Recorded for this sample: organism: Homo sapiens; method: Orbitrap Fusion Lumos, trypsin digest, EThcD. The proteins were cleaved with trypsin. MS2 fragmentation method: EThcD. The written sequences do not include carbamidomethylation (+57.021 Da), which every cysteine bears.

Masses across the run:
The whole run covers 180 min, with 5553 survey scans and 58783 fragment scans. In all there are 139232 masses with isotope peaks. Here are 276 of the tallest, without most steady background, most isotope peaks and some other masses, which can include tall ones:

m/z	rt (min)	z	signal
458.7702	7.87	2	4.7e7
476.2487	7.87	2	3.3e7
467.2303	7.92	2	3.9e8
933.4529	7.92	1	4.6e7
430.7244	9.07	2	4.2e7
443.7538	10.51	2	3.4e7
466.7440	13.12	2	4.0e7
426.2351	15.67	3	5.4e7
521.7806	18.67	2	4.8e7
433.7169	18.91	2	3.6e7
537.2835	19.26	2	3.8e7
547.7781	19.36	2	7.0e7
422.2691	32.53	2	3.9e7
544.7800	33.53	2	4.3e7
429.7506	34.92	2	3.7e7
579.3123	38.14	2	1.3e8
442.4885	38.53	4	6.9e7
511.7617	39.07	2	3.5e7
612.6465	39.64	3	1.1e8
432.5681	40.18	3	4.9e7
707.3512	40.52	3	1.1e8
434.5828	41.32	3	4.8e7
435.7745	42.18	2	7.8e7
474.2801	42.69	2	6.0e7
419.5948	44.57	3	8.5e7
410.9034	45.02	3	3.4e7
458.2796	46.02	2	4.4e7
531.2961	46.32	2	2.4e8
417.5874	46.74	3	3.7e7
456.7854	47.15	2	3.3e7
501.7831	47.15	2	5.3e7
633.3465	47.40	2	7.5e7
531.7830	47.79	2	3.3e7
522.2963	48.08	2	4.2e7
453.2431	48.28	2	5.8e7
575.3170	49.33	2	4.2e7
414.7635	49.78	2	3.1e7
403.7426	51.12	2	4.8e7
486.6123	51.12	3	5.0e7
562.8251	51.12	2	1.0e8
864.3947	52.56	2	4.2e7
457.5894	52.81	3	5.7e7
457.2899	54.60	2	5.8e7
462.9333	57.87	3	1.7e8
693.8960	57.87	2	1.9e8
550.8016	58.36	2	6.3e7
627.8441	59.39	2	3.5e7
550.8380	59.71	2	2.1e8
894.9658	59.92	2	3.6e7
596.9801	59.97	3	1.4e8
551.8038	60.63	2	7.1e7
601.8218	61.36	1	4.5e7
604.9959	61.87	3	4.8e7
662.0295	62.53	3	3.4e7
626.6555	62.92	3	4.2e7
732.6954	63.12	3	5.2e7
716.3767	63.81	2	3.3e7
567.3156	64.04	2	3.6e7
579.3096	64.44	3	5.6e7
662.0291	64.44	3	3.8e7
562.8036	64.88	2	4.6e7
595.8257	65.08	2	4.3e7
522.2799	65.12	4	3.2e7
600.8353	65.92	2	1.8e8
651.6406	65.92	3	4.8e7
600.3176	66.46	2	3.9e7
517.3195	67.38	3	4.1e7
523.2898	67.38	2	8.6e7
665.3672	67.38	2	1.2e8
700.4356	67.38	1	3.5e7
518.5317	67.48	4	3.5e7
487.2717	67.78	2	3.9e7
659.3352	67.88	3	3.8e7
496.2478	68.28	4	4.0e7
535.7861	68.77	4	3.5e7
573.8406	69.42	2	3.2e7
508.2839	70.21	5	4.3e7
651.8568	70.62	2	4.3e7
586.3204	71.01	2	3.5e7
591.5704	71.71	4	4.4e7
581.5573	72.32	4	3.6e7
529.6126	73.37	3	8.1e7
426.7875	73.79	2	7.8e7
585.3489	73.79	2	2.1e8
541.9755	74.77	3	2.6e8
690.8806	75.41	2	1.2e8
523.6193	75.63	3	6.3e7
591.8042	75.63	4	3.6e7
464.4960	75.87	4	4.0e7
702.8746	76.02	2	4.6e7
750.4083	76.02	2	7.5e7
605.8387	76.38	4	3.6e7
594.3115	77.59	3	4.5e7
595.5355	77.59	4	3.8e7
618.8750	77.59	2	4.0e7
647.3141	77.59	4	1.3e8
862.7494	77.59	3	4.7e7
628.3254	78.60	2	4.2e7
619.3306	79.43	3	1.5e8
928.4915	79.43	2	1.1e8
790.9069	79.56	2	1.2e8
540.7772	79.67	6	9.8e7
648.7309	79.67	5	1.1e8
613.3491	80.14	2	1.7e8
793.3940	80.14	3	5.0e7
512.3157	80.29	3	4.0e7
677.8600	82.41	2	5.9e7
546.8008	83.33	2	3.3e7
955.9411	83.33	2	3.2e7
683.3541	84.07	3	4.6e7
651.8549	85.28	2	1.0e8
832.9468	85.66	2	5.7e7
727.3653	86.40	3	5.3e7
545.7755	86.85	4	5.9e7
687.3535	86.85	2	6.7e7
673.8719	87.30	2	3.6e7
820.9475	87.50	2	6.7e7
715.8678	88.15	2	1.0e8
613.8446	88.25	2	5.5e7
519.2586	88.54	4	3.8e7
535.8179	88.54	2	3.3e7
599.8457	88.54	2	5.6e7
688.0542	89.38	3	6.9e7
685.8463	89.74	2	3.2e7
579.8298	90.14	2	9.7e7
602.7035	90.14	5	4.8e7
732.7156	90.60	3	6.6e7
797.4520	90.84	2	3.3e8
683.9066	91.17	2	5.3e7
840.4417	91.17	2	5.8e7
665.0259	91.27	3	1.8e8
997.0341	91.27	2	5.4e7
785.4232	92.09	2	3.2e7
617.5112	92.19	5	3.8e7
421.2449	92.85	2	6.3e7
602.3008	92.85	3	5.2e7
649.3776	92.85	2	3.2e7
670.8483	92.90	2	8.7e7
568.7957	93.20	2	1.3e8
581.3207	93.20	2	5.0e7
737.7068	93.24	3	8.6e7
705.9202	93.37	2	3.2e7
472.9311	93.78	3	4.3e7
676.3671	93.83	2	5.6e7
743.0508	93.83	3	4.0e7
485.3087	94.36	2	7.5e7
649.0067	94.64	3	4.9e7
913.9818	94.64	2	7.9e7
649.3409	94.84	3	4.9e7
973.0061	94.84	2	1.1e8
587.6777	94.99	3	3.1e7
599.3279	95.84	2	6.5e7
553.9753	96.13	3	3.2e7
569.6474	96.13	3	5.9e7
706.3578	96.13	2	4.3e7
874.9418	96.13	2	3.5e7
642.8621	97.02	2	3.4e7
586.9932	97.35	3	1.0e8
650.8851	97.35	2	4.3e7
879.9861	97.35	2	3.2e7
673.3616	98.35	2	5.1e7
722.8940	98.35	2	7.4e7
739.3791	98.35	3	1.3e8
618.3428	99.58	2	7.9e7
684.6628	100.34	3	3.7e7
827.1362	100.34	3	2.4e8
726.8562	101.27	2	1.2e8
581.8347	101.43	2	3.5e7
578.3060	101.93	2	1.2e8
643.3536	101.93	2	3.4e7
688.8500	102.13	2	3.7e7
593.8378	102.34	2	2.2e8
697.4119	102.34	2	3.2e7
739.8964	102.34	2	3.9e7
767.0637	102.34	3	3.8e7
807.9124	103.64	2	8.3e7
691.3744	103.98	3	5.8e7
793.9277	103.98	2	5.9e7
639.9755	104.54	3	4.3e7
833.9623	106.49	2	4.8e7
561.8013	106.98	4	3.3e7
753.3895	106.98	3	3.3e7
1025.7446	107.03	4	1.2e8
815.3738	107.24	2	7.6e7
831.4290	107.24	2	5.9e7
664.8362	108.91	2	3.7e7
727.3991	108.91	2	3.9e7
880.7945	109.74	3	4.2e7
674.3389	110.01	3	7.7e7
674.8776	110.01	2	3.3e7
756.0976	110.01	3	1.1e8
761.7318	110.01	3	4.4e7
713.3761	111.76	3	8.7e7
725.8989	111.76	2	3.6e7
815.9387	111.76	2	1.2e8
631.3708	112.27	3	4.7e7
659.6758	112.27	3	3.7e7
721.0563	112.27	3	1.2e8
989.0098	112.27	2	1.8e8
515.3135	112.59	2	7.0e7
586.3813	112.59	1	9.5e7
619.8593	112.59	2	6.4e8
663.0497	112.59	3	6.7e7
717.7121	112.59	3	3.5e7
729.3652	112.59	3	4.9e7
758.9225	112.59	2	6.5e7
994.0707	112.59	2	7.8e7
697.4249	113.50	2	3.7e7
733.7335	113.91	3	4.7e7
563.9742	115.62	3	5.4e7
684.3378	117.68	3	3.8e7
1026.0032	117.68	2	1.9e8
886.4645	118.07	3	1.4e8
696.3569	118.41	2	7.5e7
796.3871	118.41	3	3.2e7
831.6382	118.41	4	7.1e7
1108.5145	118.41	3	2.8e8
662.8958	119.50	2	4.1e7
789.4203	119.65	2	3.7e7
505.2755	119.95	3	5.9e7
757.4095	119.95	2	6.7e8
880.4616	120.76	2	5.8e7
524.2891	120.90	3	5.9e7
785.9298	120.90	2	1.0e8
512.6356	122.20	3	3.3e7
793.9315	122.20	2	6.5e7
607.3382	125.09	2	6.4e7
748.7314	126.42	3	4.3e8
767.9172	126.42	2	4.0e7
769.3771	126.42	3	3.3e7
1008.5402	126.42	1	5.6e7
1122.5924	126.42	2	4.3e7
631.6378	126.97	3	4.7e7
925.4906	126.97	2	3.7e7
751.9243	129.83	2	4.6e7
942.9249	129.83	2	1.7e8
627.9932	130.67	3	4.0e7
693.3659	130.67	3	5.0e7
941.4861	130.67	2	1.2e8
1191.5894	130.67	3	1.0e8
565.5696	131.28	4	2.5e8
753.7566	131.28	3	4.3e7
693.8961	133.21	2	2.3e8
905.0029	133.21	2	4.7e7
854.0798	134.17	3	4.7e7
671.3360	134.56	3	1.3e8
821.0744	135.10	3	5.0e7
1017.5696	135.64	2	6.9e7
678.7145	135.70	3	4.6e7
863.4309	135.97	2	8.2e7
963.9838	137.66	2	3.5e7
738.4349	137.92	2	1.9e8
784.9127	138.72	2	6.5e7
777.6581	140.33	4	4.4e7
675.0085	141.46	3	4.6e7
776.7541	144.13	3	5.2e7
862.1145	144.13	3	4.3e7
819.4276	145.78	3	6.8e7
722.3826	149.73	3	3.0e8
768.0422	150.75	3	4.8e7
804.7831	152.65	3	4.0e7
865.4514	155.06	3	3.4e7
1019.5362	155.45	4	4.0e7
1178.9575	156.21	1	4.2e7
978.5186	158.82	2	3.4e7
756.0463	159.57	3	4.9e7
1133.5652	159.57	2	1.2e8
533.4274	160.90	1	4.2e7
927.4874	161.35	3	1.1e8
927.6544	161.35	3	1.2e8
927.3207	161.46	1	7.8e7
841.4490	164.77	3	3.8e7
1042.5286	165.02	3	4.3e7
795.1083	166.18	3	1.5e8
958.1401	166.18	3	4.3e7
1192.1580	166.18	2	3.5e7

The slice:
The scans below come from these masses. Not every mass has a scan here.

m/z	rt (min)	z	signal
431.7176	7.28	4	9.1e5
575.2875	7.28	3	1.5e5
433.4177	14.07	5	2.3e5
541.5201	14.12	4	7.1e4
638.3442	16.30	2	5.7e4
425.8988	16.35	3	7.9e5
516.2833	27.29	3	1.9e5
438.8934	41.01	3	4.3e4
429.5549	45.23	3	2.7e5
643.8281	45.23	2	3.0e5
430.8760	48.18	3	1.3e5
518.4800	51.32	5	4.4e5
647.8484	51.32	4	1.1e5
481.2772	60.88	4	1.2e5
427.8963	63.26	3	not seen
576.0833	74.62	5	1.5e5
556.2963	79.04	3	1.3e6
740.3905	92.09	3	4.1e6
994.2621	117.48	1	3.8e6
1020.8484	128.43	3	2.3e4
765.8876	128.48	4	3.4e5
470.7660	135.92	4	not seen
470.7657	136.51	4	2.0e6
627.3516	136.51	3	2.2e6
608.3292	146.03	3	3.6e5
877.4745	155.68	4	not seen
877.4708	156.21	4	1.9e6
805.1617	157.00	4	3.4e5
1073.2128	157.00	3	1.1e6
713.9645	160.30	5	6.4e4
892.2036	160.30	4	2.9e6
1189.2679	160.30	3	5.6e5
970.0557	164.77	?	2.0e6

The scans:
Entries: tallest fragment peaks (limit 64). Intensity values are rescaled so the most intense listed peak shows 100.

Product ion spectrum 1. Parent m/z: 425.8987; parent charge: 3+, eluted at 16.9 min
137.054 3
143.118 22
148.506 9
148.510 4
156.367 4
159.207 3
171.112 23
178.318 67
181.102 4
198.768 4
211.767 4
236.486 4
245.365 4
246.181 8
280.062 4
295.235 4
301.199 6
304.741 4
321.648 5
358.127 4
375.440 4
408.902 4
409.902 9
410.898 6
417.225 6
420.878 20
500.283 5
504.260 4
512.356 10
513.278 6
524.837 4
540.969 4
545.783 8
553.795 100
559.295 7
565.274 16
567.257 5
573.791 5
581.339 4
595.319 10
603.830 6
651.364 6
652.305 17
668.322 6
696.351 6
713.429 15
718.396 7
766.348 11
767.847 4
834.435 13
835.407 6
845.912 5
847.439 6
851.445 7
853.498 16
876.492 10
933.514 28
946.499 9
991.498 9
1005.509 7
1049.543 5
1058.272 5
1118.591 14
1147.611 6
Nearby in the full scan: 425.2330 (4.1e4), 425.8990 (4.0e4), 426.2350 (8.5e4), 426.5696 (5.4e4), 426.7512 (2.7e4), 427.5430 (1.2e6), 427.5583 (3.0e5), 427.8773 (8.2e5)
Putative peptide: ALEHIHETGLR
Chance of being right: 90%
Explained peaks:
559.295  z5
581.339  c5
696.351  z6
718.396  c6
847.439  c7
946.499  z8
1005.509  c9
1118.591  c10

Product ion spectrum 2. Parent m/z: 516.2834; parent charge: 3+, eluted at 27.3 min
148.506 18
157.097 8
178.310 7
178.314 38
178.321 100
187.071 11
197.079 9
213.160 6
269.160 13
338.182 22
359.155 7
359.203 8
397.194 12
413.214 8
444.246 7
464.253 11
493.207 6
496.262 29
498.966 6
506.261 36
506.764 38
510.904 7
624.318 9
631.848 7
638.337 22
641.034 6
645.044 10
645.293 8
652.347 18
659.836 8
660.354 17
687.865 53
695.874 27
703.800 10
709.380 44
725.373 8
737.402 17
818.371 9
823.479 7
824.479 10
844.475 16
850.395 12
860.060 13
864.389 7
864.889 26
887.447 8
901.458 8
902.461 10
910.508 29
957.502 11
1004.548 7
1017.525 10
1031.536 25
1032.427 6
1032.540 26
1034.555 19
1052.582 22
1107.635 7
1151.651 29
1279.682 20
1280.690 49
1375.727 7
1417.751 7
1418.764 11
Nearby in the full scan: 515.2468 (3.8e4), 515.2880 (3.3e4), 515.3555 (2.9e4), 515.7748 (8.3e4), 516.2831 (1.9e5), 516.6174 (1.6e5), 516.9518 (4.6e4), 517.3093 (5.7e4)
Putative peptide: GVAGGHIITSQIEHK
Chance of being right: 70%
Runners-up: GVAGGHILTSQIEHK, probability 30%
I/L variants: identical fragment masses.
Explained peaks for the first candidate:
157.097  b2
269.160  z2+1
359.203  c5
397.194  z3
413.214  y3
464.253  y13(3+)
496.262  c6
631.848  y11(2+)
638.337  z5
652.347  z12(2+)
660.354  y12(2+)
687.865  z13(2+)
695.874  y13(2+)
709.380  c14(2+)
725.373  z6
737.402  z14(2+)
823.479  c9
910.508  c10
1052.582  z9
1151.651  c12
1279.682  c13-1
1280.690  c13
1375.727  z13+1
1417.751  c14
1418.764  c14 M+1

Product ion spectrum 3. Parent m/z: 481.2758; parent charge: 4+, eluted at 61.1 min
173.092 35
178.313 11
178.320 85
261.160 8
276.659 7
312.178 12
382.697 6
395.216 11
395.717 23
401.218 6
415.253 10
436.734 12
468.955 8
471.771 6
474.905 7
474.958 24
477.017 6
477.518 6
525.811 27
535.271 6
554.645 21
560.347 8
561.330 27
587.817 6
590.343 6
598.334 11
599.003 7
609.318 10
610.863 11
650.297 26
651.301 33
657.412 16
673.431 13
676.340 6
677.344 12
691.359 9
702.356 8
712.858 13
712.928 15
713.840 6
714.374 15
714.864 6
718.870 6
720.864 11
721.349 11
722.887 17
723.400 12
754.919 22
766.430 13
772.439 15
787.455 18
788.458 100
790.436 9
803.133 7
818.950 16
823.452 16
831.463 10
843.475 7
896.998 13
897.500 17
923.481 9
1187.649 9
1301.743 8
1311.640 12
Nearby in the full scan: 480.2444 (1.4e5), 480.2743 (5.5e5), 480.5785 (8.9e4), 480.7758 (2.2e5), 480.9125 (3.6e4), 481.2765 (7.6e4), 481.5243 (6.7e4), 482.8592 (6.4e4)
Putative peptide: FINAQGAVAGIQLAHAGRK
Chance of being right: 99%
Explained peaks:
261.160  b2
276.659  z5(2+)
312.178  z6(2+)
415.253  z4
477.017  parent-17(4+)
525.811  y10(2+)
554.645  y17(3+)
561.330  y11(2+)
598.334  c18(3+)
610.863  y12(2+)
702.356  b7
754.919  c15(2+)
766.430  z16(2+)
790.436  c16(2+)
818.950  c17(2+)
823.452  z17(2+)
831.463  y17(2+)
896.998  c18(2+)
897.500  c18(2+) M+1
1187.649  c12

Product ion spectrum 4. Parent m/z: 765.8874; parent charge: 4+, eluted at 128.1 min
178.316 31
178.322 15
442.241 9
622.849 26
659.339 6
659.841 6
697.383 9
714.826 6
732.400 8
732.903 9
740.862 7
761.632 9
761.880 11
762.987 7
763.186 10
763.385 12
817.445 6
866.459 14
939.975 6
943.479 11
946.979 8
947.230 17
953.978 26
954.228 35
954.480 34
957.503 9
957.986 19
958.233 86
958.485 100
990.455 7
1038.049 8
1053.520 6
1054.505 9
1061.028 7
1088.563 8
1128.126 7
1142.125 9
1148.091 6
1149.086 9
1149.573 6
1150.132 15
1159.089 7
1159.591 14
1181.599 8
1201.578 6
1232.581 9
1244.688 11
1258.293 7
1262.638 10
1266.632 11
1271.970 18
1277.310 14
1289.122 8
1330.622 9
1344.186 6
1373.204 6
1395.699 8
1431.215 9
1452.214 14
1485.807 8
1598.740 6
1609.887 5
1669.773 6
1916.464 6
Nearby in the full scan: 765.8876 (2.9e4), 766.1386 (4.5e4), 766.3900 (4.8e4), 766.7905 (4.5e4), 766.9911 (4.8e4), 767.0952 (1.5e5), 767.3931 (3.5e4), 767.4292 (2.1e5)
Putative peptide: NADGRVDVLEDENPGAFYKGPMALLVNR
Chance of being right: 99%
Explained peaks:
622.849  y11-17(2+)
732.400  z13(2+)
732.903  z13(2+) M+1
761.632  parent-17(4+)
761.880  parent-17(4+) M+1
817.445  y15(2+)
866.459  z16(2+)
957.503  c9
990.455  c18(2+)
1054.505  c19(2+)
1061.028  y19(2+)
1159.089  z21(2+)
1159.591  z21(2+) M+1
1201.578  c11
1232.581  c23(2+)
1244.688  y11-17
1289.122  c24(2+)
1330.622  c12
1344.186  z24(2+)
1452.214  c27(2+)
1598.740  c15
1669.773  c16

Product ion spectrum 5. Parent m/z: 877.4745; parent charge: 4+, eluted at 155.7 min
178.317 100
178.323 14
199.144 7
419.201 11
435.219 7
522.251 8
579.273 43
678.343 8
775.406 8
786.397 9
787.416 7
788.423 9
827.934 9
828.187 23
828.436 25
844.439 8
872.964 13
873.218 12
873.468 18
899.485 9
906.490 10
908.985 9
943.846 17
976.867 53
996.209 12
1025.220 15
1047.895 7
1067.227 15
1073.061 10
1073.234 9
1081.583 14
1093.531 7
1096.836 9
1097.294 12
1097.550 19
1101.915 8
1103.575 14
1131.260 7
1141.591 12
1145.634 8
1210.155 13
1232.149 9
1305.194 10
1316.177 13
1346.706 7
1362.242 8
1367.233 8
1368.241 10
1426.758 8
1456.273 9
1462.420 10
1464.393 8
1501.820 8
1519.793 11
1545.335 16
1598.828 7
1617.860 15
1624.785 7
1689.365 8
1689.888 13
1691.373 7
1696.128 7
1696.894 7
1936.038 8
Putative peptide: VVPSAEGELTILHELSLELNKGDSLAIVGSSGSGK
Chance of being right: 90%
Explained peaks:
199.144  b2
419.201  z5
435.219  y5
522.251  y6
579.273  y7
678.343  y8
775.406  z9
786.397  c8
787.416  z17(2+)
827.934  y33(4+)
828.187  y33(4+) M+1
828.436  y33(4+) M+2
872.964  parent-18(4+)
873.218  parent-17(4+)
873.468  parent-17(4+) M+1
899.485  c9
943.846  b27(3+)
976.867  b28(3+)
1081.583  c20(2+)
1101.915  b33(3+)
1103.575  y33(3+)
1131.260  z34(3+)
1141.591  z23(2+)
1145.634  c21(2+)
1305.194  z26(2+)
1367.233  c26(2+)
1456.273  b28-17(2+)
1501.820  c29(2+)
1545.335  c30(2+)

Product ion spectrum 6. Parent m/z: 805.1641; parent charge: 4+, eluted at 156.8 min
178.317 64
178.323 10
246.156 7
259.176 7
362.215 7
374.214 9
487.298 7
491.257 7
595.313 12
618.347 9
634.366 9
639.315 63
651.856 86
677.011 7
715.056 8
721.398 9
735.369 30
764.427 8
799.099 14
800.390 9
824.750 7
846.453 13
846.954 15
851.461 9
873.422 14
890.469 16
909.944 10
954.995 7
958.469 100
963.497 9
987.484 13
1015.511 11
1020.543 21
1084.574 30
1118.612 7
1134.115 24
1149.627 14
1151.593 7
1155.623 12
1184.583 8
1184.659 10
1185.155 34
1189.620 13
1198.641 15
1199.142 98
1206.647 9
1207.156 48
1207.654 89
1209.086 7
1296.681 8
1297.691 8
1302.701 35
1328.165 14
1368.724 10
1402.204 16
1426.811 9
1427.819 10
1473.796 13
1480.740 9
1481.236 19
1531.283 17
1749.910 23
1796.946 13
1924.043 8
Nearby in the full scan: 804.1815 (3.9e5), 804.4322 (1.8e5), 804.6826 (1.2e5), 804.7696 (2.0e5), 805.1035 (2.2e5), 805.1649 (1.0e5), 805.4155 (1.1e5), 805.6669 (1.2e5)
Putative peptide: AGLTGFTVSNLQIPGFEQPWEVPYGKPER
Chance of being right: 90%
Explained peaks:
259.176  c3
639.315  y16(3+)
677.011  y17(3+)
735.369  z12(2+)
764.427  c8
846.453  y7
851.461  c9
873.422  z14(2+)
909.944  y15(2+)
958.469  y16(2+)
987.484  z26(3+)
1184.583  z20(2+)
1189.620  b12
1206.647  c12
1302.701  b13
1328.165  z23(2+)
1473.796  c15
1480.740  z26(2+)
1481.236  z26(2+) M+1
1749.910  c17
Likely also present: SRTEAEPQALPVAEVLSFLQAR, charge 3, m/z 804.77; its peaks: y2 246.156, y3 374.214, y4 487.298, y5 634.366, y6 721.398

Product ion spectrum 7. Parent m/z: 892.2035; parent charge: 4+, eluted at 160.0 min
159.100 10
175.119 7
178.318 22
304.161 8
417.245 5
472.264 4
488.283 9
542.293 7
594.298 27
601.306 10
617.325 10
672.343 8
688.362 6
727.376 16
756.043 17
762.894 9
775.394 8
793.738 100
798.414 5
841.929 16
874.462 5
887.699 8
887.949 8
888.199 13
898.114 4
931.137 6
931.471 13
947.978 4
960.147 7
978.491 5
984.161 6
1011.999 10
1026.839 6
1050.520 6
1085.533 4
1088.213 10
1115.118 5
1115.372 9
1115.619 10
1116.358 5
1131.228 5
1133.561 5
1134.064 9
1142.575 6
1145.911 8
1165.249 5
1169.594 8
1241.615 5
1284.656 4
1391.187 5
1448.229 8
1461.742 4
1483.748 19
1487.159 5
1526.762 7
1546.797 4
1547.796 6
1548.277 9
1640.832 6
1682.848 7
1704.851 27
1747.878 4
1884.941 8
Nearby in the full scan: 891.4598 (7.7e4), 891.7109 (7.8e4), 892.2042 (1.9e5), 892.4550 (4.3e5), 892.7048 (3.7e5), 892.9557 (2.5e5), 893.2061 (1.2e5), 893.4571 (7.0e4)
Putative peptide: GGDVELAKDIAMHVAASNPEFLLPSEVSAEAIER
Chance of being right: 99%
Explained peaks:
159.100  z1
175.119  y1
304.161  y2
417.245  y3
472.264  z4
488.283  y4
594.298  y11(2+)
601.306  z5
617.325  y5
672.343  z6
688.362  y6
727.376  c14(2+)
756.043  b22(3+)
762.894  c15(2+)
775.394  y7
793.738  b23(3+)
798.414  c16(2+)
841.929  c17(2+)
874.462  y8
887.699  parent-18(4+)
887.949  parent-17(4+)
888.199  parent-17(4+) M+1
898.114  b26(3+)
931.137  b27(3+)
931.471  b27(3+) M+1
960.147  b28(3+)
1011.999  c20(2+)
1026.839  b30(3+)
1050.520  b31(3+)
1085.533  c21(2+)
1088.213  b32(3+)
1131.228  b33(3+)
1133.561  b22(2+)
1134.064  b22(2+) M+1
1145.911  z32(3+)
1284.656  z12
1448.229  c28(2+)
1483.748  c29(2+)
1546.797  z29(2+)
1548.277  c30(2+)
1682.848  c17
1704.851  c33(2+)
1884.941  z17

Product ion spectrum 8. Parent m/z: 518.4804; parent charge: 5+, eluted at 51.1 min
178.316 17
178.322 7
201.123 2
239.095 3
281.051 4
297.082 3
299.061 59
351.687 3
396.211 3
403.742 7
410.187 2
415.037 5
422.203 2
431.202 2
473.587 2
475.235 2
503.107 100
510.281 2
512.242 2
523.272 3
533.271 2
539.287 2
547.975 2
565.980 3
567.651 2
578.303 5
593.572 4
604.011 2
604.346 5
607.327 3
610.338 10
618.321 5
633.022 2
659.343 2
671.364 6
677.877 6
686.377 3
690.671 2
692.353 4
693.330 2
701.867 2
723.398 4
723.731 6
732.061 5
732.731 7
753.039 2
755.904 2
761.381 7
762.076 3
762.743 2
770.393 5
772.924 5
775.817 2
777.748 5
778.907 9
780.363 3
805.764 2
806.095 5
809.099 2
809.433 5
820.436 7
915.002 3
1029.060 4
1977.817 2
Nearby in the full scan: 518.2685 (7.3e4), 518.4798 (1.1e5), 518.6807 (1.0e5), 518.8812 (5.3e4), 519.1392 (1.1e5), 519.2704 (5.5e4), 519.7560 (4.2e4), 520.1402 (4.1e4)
Putative peptide: FAADRDSALITGVPIRQEVHHQK
Chance of being right: 99%
Explained peaks:
396.211  z3
422.203  c4
510.281  y13(3+)
523.272  z8(2+)
533.271  z4
539.287  c10(2+)
547.975  y14(3+)
567.651  c16(3+)
578.303  c5
604.011  z16(3+)
610.338  c17(3+)
618.321  c12(2+)
633.022  z17(3+)
659.343  b13(2+)
671.364  z18(3+)
677.877  z11(2+)
686.377  c19(3+)
693.330  c6
723.398  z19(3+)
723.731  z19(3+) M+1
732.061  c20(3+)
755.904  b15-17(2+)
761.381  z6
772.924  c15(2+)
777.748  c21(3+)
780.363  c7
809.099  z22(3+)
809.433  z22(3+) M+1
820.436  c22(3+)
915.002  c17(2+)
1029.060  c19(2+)

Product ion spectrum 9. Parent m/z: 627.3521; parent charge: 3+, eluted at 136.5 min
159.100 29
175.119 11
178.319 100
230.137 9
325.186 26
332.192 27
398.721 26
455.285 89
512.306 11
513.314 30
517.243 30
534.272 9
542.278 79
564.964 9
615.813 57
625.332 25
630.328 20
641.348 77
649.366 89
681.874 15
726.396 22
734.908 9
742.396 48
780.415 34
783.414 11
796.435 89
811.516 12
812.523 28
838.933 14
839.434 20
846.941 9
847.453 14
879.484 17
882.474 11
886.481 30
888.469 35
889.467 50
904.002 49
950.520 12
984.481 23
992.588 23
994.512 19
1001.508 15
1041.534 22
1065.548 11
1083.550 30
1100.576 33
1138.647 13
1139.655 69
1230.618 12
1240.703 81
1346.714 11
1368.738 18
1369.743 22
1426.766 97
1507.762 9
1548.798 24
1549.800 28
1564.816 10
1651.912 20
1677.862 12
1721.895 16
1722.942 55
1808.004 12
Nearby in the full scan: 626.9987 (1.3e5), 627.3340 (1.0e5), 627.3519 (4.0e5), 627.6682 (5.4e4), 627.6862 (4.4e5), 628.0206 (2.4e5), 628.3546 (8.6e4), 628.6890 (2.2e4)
Putative peptide: GLLEQLIAHFTEGKPAR
Chance of being right: 99%
Explained peaks:
159.100  z1
175.119  y1
230.137  z2
455.285  z4
512.306  z5
513.314  z5+1
641.348  z6
726.396  z13(2+)
742.396  z7
847.453  z15(2+)
889.467  z8
904.002  z16(2+)
992.588  c9
1138.647  c10-1
1139.655  c10
1240.703  c11
1368.738  c12-1
1369.743  c12
1426.766  c13
1651.912  c15
1722.942  c16
1808.004  z16+1
Likely also present: SVQAMLPAADVFPYTIR, charge 3, m/z 627.00; its peaks: b5 517.243, b6 630.328, y5 649.366, y6 796.435, b10 984.481, b11 1083.550, b12 1230.618, y14 1564.816

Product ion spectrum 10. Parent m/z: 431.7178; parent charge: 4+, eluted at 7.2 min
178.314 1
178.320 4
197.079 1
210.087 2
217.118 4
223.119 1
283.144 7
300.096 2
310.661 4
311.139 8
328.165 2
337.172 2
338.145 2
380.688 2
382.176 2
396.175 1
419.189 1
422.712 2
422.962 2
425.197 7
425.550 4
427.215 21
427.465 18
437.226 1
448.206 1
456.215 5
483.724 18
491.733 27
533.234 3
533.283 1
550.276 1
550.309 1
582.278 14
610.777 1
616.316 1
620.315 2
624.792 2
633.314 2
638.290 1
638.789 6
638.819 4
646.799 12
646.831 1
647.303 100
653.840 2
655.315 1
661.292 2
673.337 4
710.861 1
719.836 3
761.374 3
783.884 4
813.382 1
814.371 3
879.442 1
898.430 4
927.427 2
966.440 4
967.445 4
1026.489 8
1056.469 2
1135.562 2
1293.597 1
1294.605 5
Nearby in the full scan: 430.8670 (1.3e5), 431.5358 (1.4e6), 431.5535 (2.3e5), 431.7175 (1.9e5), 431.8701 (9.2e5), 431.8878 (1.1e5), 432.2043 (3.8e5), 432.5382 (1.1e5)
Putative peptide: EGTNHGSLNERPEKR
Chance of being right: 99%
Explained peaks:
419.189  c4
427.215  parent-18(4+)
427.465  parent-18(4+) M+1
638.290  b12-17(2+)
646.799  b12(2+)
653.840  z11(2+)
655.315  c12(2+)
710.861  z12(2+)
719.836  c13(2+)
783.884  c14(2+)
813.382  c8
927.427  c9
1056.469  c10

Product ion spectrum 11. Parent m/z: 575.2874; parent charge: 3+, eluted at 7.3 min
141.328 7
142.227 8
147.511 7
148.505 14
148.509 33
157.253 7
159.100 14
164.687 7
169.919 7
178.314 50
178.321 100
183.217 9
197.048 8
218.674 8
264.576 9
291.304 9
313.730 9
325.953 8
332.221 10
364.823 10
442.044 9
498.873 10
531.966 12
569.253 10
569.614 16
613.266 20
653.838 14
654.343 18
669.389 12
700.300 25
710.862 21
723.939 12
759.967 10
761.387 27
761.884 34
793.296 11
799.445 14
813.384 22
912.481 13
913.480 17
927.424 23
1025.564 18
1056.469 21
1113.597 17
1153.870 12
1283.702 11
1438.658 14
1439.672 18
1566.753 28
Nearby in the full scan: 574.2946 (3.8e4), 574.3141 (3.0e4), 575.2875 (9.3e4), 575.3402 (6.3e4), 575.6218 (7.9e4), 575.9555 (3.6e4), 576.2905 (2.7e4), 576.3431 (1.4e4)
The same neutral mass as scan 10, at another charge and at about the same time. Recurring here: that scan's c8, c9, c10, z11(2+) and z12(2+).
Putative peptide: EGTNHGSLNERPEKR
Chance of being right: 99%
Explained peaks:
159.100  z1
569.614  parent-17(3+)
613.266  c6
653.838  z11(2+)
654.343  z11(2+) M+1
669.389  z5
700.300  c7
710.862  z12(2+)
761.387  z13(2+)
761.884  z13(2+) M+1
799.445  z6+1
813.384  c8
912.481  z7
913.480  z7+1
927.424  c9
1025.564  z8
1056.469  c10
1113.597  z9+1
1438.658  c13
1439.672  c13 M+1
1566.753  c14

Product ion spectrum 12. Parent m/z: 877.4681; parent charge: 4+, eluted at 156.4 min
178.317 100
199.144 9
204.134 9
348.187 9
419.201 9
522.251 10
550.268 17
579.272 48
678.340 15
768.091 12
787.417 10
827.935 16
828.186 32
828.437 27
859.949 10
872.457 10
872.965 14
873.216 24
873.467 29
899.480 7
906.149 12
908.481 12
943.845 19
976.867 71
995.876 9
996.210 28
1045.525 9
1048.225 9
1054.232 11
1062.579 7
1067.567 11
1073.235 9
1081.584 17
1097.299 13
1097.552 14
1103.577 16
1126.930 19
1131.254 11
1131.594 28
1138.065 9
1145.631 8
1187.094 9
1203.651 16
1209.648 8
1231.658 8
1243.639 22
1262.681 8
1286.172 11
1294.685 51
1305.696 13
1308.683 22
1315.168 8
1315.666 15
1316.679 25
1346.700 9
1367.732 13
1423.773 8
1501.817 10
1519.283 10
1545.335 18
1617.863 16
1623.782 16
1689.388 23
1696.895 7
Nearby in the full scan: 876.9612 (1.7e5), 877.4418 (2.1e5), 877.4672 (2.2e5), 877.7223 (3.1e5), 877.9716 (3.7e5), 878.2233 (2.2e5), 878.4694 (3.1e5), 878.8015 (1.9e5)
Same precursor as scan 5. Recurring here: scan 5's y6, y7, y8, y33(3+), y33(4+), z5, z17(2+) and z34(3+).
Putative peptide: VVPSAEGELTILHELSLELNKGDSLAIVGSSGSGK
Chance of being right: 99%
Explained peaks:
199.144  b2
204.134  y2
348.187  y4
419.201  z5
522.251  y6
579.272  y7
678.340  y8
787.417  z17(2+)
827.935  y33(4+)
828.186  y33(4+) M+1
828.437  y33(4+) M+2
859.949  y18(2+)
872.965  parent-18(4+)
873.216  parent-17(4+)
873.467  parent-17(4+) M+1
899.480  c9
906.149  b26(3+)
908.481  z19(2+)
943.845  b27(3+)
976.867  b28(3+)
995.876  b29(3+)
996.210  b29(3+) M+1
1062.579  y12
1081.584  c20(2+)
1103.577  y33(3+)
1131.254  z34(3+)
1131.594  z34(3+) M+1
1145.631  c21(2+)
1231.658  c23(2+)
1262.681  y25(2+)
1346.700  z15
1423.773  c27(2+)
1501.817  c29(2+)
1519.283  z30(2+)
1545.335  c30(2+)
1689.388  c34(2+)

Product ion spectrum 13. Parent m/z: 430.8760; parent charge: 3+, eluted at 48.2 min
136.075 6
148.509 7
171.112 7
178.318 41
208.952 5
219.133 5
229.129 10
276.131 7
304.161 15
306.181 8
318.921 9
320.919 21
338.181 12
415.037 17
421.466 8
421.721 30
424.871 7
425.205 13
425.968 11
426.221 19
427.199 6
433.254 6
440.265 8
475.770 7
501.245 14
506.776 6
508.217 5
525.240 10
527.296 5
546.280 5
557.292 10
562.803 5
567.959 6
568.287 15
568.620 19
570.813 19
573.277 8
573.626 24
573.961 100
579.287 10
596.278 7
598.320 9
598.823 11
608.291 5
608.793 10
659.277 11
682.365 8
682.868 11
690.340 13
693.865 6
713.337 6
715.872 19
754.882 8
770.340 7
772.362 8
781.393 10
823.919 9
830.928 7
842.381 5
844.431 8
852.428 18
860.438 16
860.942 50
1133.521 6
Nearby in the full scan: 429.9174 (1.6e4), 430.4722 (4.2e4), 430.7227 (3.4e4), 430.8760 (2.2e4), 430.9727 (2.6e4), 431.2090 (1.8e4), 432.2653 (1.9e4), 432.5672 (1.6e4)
Putative peptide: EFREDLYYR
Chance of being right: 90%
Explained peaks:
136.075  immonium Y
338.181  y2
424.871  parent-18(3+)
501.245  y3
573.277  z8(2+)
579.287  c4
659.277  b5-18
713.337  z5
772.362  b6-18
842.381  z6
1133.521  c8

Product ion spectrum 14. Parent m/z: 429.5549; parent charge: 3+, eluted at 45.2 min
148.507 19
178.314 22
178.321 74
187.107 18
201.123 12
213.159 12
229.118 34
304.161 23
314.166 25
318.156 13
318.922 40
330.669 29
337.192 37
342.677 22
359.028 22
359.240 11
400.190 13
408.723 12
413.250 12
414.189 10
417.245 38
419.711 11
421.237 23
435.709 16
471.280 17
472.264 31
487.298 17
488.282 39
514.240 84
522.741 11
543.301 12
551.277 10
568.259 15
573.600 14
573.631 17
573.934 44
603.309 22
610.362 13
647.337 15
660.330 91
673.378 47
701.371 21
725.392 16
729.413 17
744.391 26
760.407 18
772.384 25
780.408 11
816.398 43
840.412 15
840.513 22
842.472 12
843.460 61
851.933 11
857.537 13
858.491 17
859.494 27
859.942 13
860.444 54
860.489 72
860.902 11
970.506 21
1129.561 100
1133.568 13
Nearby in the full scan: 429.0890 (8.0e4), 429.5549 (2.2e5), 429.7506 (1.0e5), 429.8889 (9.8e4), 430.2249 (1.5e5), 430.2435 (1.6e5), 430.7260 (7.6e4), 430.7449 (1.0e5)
Putative peptide: HYAAAIGDALER
Chance of being right: 99%
Explained peaks:
304.161  y2
314.166  b6(2+)
318.156  c2
330.669  y6(2+)
342.677  b7(2+)
400.190  b8(2+)
417.245  y3
435.709  b9(2+)
472.264  z4
488.282  y4
514.240  b5
603.309  y5
660.330  y6
701.371  c7
816.398  c8
970.506  z10
1129.561  c11
1133.568  z11

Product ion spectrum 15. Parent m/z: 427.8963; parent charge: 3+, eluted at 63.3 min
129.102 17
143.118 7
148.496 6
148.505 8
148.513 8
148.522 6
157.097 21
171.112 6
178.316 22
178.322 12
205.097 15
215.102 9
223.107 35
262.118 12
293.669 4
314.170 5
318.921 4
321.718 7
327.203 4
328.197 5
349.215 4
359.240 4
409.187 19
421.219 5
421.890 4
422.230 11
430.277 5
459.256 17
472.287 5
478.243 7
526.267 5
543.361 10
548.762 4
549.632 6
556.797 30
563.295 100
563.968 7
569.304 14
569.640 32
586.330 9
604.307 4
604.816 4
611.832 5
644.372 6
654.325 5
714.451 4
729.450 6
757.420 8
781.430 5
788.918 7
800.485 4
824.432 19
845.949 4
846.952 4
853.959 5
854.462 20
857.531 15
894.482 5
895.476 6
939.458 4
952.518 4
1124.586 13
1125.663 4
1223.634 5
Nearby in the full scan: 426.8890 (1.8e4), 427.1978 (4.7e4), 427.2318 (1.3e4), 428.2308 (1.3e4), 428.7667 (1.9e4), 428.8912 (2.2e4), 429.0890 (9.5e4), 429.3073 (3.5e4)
Putative peptide: GVGLDAVQHMVR
Chance of being right: 99%
Explained peaks:
129.102  a2
157.097  b2
327.203  b4
421.890  parent-18(3+)
459.256  c5
478.243  y8(2+)
526.267  z4
563.295  y10(2+)
604.816  z11(2+)
654.325  z5
757.420  c8
824.432  z7
894.482  c9
939.458  z8
1124.586  c11

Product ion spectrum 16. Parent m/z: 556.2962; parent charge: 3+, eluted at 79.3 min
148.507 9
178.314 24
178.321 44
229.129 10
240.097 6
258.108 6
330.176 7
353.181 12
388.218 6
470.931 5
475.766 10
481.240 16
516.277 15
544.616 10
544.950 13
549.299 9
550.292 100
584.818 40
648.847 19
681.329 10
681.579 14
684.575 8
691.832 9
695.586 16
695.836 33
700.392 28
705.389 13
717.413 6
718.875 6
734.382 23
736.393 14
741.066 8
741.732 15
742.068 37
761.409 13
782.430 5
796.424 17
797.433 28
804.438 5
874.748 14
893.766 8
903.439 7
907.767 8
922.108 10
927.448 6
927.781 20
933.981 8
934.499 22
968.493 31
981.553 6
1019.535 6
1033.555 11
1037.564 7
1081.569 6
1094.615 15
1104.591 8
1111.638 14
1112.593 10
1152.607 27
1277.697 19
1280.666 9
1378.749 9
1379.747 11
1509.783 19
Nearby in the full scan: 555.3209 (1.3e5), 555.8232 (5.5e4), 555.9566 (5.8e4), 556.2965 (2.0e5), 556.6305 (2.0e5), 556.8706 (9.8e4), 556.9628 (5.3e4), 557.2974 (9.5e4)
Putative peptide: EQLQAFHPLPVTMR
Chance of being right: 99%
Explained peaks:
240.097  b2-18
258.108  b2
353.181  b3-18
388.218  c3
475.766  y8(2+)
481.240  b4-18
516.277  c4
549.299  y9(2+)
550.292  parent-18(3+)
584.818  y10(2+)
648.847  y11(2+)
700.392  z6
705.389  y12(2+)
734.382  c6
761.409  z13(2+)
934.499  z8
968.493  c8
1081.569  c9
1152.607  z10
1277.697  c11
1280.666  z11
1378.749  c12
1379.747  c12 M+1
1509.783  c13

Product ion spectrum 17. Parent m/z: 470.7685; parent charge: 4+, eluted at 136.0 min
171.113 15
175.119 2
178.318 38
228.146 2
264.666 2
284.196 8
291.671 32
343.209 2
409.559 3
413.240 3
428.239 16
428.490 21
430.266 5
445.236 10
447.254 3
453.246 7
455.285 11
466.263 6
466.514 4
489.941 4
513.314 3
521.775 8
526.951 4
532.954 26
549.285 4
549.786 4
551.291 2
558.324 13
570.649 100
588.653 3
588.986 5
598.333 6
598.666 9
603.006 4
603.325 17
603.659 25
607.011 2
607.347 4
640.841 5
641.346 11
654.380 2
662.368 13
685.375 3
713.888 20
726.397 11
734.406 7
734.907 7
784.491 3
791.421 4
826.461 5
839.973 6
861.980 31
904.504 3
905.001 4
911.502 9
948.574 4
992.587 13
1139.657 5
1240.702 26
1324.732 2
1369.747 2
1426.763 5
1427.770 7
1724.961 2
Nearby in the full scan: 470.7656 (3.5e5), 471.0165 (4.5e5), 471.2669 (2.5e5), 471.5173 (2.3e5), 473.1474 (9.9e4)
Same neutral mass as scan 9, in a different charge state. The peaks in common include scan 9's c10, c11, c12, c13, y1, z4, z6 and z13(2+).
Putative peptide: GLLEQLIAHFTEGKPAR
Chance of being right: 90%
Explained peaks:
171.113  b2
175.119  y1
228.146  z4(2+)
264.666  y5(2+)
284.196  b3
343.209  y3
409.559  y11(3+)
413.240  b4
428.239  y15(4+)
428.490  y15(4+) M+1
430.266  c4
445.236  z8(2+)
447.254  y12(3+)
453.246  y8(2+)
455.285  z4
466.263  parent-18(4+)
466.514  parent-18(4+) M+1
489.941  y13(3+)
513.314  z5+1
521.775  y9(2+)
532.954  y14(3+)
549.285  z10(2+)
549.786  z10(2+) M+1
558.324  c5
570.649  y15(3+)
603.006  z16(3+)
641.346  z6
654.380  b6
662.368  z12(2+)
685.375  c12(2+)
713.888  c13(2+)
726.397  z13(2+)
734.406  y13(2+)
734.907  y13(2+) M+1
784.491  c7
826.461  c15(2+)
861.980  c16(2+)
992.587  c9
1139.657  c10
1240.702  c11
1324.732  z12+1
1369.747  c12
1426.763  c13
1427.770  c13 M+1

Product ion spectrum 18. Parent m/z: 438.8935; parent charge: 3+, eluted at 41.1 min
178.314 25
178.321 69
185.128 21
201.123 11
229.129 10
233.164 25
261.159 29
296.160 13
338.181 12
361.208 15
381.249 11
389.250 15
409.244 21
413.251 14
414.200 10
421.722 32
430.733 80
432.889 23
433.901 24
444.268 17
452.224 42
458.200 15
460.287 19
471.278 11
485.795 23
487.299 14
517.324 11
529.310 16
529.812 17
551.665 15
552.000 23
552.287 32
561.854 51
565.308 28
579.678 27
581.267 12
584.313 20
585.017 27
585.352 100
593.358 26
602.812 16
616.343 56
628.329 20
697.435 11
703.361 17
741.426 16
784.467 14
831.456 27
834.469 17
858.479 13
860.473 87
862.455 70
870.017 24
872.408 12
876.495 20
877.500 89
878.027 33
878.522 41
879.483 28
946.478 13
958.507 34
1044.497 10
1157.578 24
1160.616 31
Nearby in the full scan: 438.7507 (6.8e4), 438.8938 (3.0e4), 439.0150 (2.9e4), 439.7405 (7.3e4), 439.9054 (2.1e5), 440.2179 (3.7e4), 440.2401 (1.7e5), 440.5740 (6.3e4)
Putative peptide: unassigned

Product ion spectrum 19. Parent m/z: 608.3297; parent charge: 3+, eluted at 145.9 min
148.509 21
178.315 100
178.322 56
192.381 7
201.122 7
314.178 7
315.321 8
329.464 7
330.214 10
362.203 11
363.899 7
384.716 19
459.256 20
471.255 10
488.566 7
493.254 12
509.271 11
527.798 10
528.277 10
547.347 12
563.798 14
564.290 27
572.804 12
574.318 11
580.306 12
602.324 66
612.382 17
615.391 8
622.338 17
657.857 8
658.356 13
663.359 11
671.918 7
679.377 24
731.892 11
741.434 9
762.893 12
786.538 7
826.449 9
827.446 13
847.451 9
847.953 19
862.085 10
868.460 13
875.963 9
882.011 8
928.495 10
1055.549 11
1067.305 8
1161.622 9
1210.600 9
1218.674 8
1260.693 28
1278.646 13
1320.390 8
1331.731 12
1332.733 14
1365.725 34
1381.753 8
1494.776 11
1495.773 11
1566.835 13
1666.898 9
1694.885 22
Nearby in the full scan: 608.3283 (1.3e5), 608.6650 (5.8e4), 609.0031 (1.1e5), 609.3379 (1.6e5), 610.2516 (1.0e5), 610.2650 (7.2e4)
Putative peptide: AQIEQVVQTFVAFSQK
Chance of being right: 99%
Explained peaks:
330.214  c3
362.203  y3
459.256  c4
493.254  z4
509.271  y4
528.277  y9(2+)
564.290  z5
580.306  y5
602.324  parent-18(3+)
663.359  z6
679.377  y6
826.449  y7
868.460  z15(2+)
1055.549  y9
1161.622  c10
1260.693  c11
1331.731  c12
1332.733  c12 M+1
1365.725  z12
1381.753  y12
1494.776  z13
1495.773  z13+1

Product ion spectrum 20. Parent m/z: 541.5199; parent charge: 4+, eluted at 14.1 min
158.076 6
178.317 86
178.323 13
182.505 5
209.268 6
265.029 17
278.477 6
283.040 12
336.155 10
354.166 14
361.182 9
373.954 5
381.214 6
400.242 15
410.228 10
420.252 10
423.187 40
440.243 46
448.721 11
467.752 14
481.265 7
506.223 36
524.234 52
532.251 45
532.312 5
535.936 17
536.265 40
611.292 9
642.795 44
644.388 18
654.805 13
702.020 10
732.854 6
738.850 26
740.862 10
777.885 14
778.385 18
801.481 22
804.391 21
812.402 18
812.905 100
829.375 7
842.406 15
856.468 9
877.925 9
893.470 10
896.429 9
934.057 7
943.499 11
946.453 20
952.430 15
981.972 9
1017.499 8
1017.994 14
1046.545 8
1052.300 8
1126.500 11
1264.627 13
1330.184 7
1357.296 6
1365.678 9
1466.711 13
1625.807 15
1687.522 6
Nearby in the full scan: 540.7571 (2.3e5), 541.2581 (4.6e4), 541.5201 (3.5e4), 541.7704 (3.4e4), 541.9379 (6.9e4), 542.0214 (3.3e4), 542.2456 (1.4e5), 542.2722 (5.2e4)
Putative peptide: LKTFHDPSQDDPREAHAAK
Chance of being right: 99%
Explained peaks:
410.228  z4
440.243  y8(2+)
481.265  z5
611.292  z11(2+)
642.795  b11(2+)
644.388  c5
654.805  z12(2+)
777.885  c13(2+)
778.385  c13(2+) M+1
829.375  z15(2+)
842.406  c14(2+)
856.468  c7
877.925  c15(2+)
943.499  c8
946.453  c16(2+)
952.430  y17-18(2+)
981.972  c17(2+)
1017.499  c18(2+)
1017.994  c18(2+) M+1

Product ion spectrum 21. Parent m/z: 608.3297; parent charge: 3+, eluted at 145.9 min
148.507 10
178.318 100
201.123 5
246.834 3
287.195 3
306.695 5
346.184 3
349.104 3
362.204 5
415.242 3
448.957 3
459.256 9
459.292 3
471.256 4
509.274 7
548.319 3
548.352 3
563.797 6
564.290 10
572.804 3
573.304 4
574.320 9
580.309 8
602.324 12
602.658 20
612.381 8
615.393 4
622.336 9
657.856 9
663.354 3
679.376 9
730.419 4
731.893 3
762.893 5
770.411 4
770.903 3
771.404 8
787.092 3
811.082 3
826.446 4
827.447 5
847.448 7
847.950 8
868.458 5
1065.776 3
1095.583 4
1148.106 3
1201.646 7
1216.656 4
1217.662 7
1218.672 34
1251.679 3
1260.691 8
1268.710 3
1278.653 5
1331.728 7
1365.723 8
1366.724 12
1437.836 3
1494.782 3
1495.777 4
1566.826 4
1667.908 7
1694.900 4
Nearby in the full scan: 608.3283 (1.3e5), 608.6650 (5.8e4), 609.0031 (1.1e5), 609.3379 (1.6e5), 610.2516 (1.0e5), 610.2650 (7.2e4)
Same precursor as scan 19 and at about the same time. Shared peaks include scan 19's y5, y6, y7, z5, z6, z12, z13 and z15(2+).
Putative peptide: AQIEQVVQTFVAFSQK
Chance of being right: 99%
Explained peaks:
346.184  z3
362.204  y3
459.256  c4
509.274  y4
564.290  z5
580.309  y5
602.324  parent-18(3+)
602.658  parent-17(3+)
663.354  z6
679.376  y6
826.446  y7
868.458  z15(2+)
1260.691  c11
1331.728  c12
1365.723  z12
1366.724  z12 M+1
1494.782  z13
1495.777  z13+1

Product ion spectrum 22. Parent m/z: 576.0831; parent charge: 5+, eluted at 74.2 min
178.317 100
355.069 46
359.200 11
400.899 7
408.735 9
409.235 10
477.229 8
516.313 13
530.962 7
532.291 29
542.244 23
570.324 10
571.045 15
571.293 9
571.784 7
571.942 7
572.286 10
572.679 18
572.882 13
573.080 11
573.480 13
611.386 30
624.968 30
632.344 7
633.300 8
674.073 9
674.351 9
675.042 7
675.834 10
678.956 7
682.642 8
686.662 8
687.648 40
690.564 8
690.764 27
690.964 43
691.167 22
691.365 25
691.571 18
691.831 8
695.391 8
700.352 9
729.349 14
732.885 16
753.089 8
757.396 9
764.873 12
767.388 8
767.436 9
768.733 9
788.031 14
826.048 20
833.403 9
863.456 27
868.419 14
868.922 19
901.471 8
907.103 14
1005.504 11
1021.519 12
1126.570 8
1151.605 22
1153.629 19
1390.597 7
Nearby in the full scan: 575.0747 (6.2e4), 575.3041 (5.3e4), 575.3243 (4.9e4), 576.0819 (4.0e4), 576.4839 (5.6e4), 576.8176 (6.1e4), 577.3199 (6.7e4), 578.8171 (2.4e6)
Putative peptide: IASLNAFVGCNHPEHAHQGQFLICR
Chance of being right: 90%
Explained peaks:
516.313  c5
570.324  b6
571.784  z9(2+)
571.942  z14(3+)
572.286  z9(2+) M+1
572.679  parent-17(5+)
572.882  parent-17(5+) M+1
573.080  parent-17(5+) M+2
624.968  c17(3+)
675.834  z11(2+)
686.662  c19(3+)
687.648  y17(3+)
691.365  y5-17
729.349  c20(3+)
788.031  z20(3+)
826.048  z21(3+)
868.419  c16(2+)
868.922  c16(2+) M+1
907.103  c24(3+)
1005.504  z8
1021.519  y8

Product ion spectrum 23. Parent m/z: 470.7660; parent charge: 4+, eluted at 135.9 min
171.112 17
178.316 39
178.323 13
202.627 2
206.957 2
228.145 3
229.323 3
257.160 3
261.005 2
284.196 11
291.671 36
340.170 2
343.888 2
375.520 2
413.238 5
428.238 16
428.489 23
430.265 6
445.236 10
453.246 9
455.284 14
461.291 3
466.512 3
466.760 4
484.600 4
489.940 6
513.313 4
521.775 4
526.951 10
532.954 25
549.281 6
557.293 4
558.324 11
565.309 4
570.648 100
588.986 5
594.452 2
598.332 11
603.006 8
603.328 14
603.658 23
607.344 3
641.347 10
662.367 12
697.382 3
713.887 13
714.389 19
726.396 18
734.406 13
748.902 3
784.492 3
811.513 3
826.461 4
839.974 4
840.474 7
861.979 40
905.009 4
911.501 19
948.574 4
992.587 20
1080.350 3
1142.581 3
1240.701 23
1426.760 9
Same neutral mass as scan 9, at another charge. The peaks in common include that scan's c9, c11, c13, z4, z6 and z13(2+).
Putative peptide: GLLEQLIAHFTEGKPAR
Chance of being right: 99%
Explained peaks:
171.112  b2
228.145  z4(2+)
284.196  b3
413.238  b4
428.238  y15(4+)
428.489  y15(4+) M+1
430.265  c4
445.236  z8(2+)
453.246  y8(2+)
455.284  z4
466.512  parent-17(4+)
466.760  parent-17(4+) M+1
484.600  z13(3+)
489.940  y13(3+)
513.313  z5+1
521.775  y9(2+)
532.954  y14(3+)
549.281  z10(2+)
557.293  y10(2+)
558.324  c5
565.309  z15(3+)
570.648  y15(3+)
603.006  z16(3+)
641.347  z6
662.367  z12(2+)
713.887  c13(2+)
714.389  c13(2+) M+1
726.396  z13(2+)
734.406  y13(2+)
784.492  c7
826.461  c15(2+)
861.979  c16(2+)
992.587  c9
1240.701  c11
1426.760  c13

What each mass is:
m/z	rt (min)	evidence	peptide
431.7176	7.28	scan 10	EGTNHGSLNERPEKR
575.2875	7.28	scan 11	EGTNHGSLNERPEKR
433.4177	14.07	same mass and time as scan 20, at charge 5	LKTFHDPSQDDPREAHAAK
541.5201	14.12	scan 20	LKTFHDPSQDDPREAHAAK
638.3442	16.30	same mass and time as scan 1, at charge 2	ALEHIHETGLR
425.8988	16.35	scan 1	ALEHIHETGLR
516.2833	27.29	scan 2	GVAGGHIITSQIEHK (I or L uncertain)
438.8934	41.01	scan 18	unknown
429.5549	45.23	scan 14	HYAAAIGDALER
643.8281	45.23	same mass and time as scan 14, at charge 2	HYAAAIGDALER
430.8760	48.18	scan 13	EFREDLYYR
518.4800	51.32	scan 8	FAADRDSALITGVPIRQEVHHQK
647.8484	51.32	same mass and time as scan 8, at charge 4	FAADRDSALITGVPIRQEVHHQK
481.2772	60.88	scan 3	FINAQGAVAGIQLAHAGRK
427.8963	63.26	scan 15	GVGLDAVQHMVR
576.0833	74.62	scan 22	IASLNAFVGCNHPEHAHQGQFLICR
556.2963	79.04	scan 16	EQLQAFHPLPVTMR
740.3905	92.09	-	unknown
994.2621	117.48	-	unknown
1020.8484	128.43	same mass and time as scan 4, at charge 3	NADGRVDVLEDENPGAFYKGPMALLVNR
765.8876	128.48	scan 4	NADGRVDVLEDENPGAFYKGPMALLVNR
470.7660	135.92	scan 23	GLLEQLIAHFTEGKPAR
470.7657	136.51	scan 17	GLLEQLIAHFTEGKPAR
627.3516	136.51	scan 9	GLLEQLIAHFTEGKPAR
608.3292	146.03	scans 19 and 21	AQIEQVVQTFVAFSQK
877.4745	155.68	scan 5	VVPSAEGELTILHELSLELNKGDSLAIVGSSGSGK
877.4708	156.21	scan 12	VVPSAEGELTILHELSLELNKGDSLAIVGSSGSGK
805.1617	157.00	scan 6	AGLTGFTVSNLQIPGFEQPWEVPYGKPER
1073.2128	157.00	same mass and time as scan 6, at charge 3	AGLTGFTVSNLQIPGFEQPWEVPYGKPER
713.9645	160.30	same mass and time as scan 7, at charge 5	GGDVELAKDIAMHVAASNPEFLLPSEVSAEAIER
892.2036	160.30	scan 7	GGDVELAKDIAMHVAASNPEFLLPSEVSAEAIER
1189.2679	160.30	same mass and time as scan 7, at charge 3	GGDVELAKDIAMHVAASNPEFLLPSEVSAEAIER
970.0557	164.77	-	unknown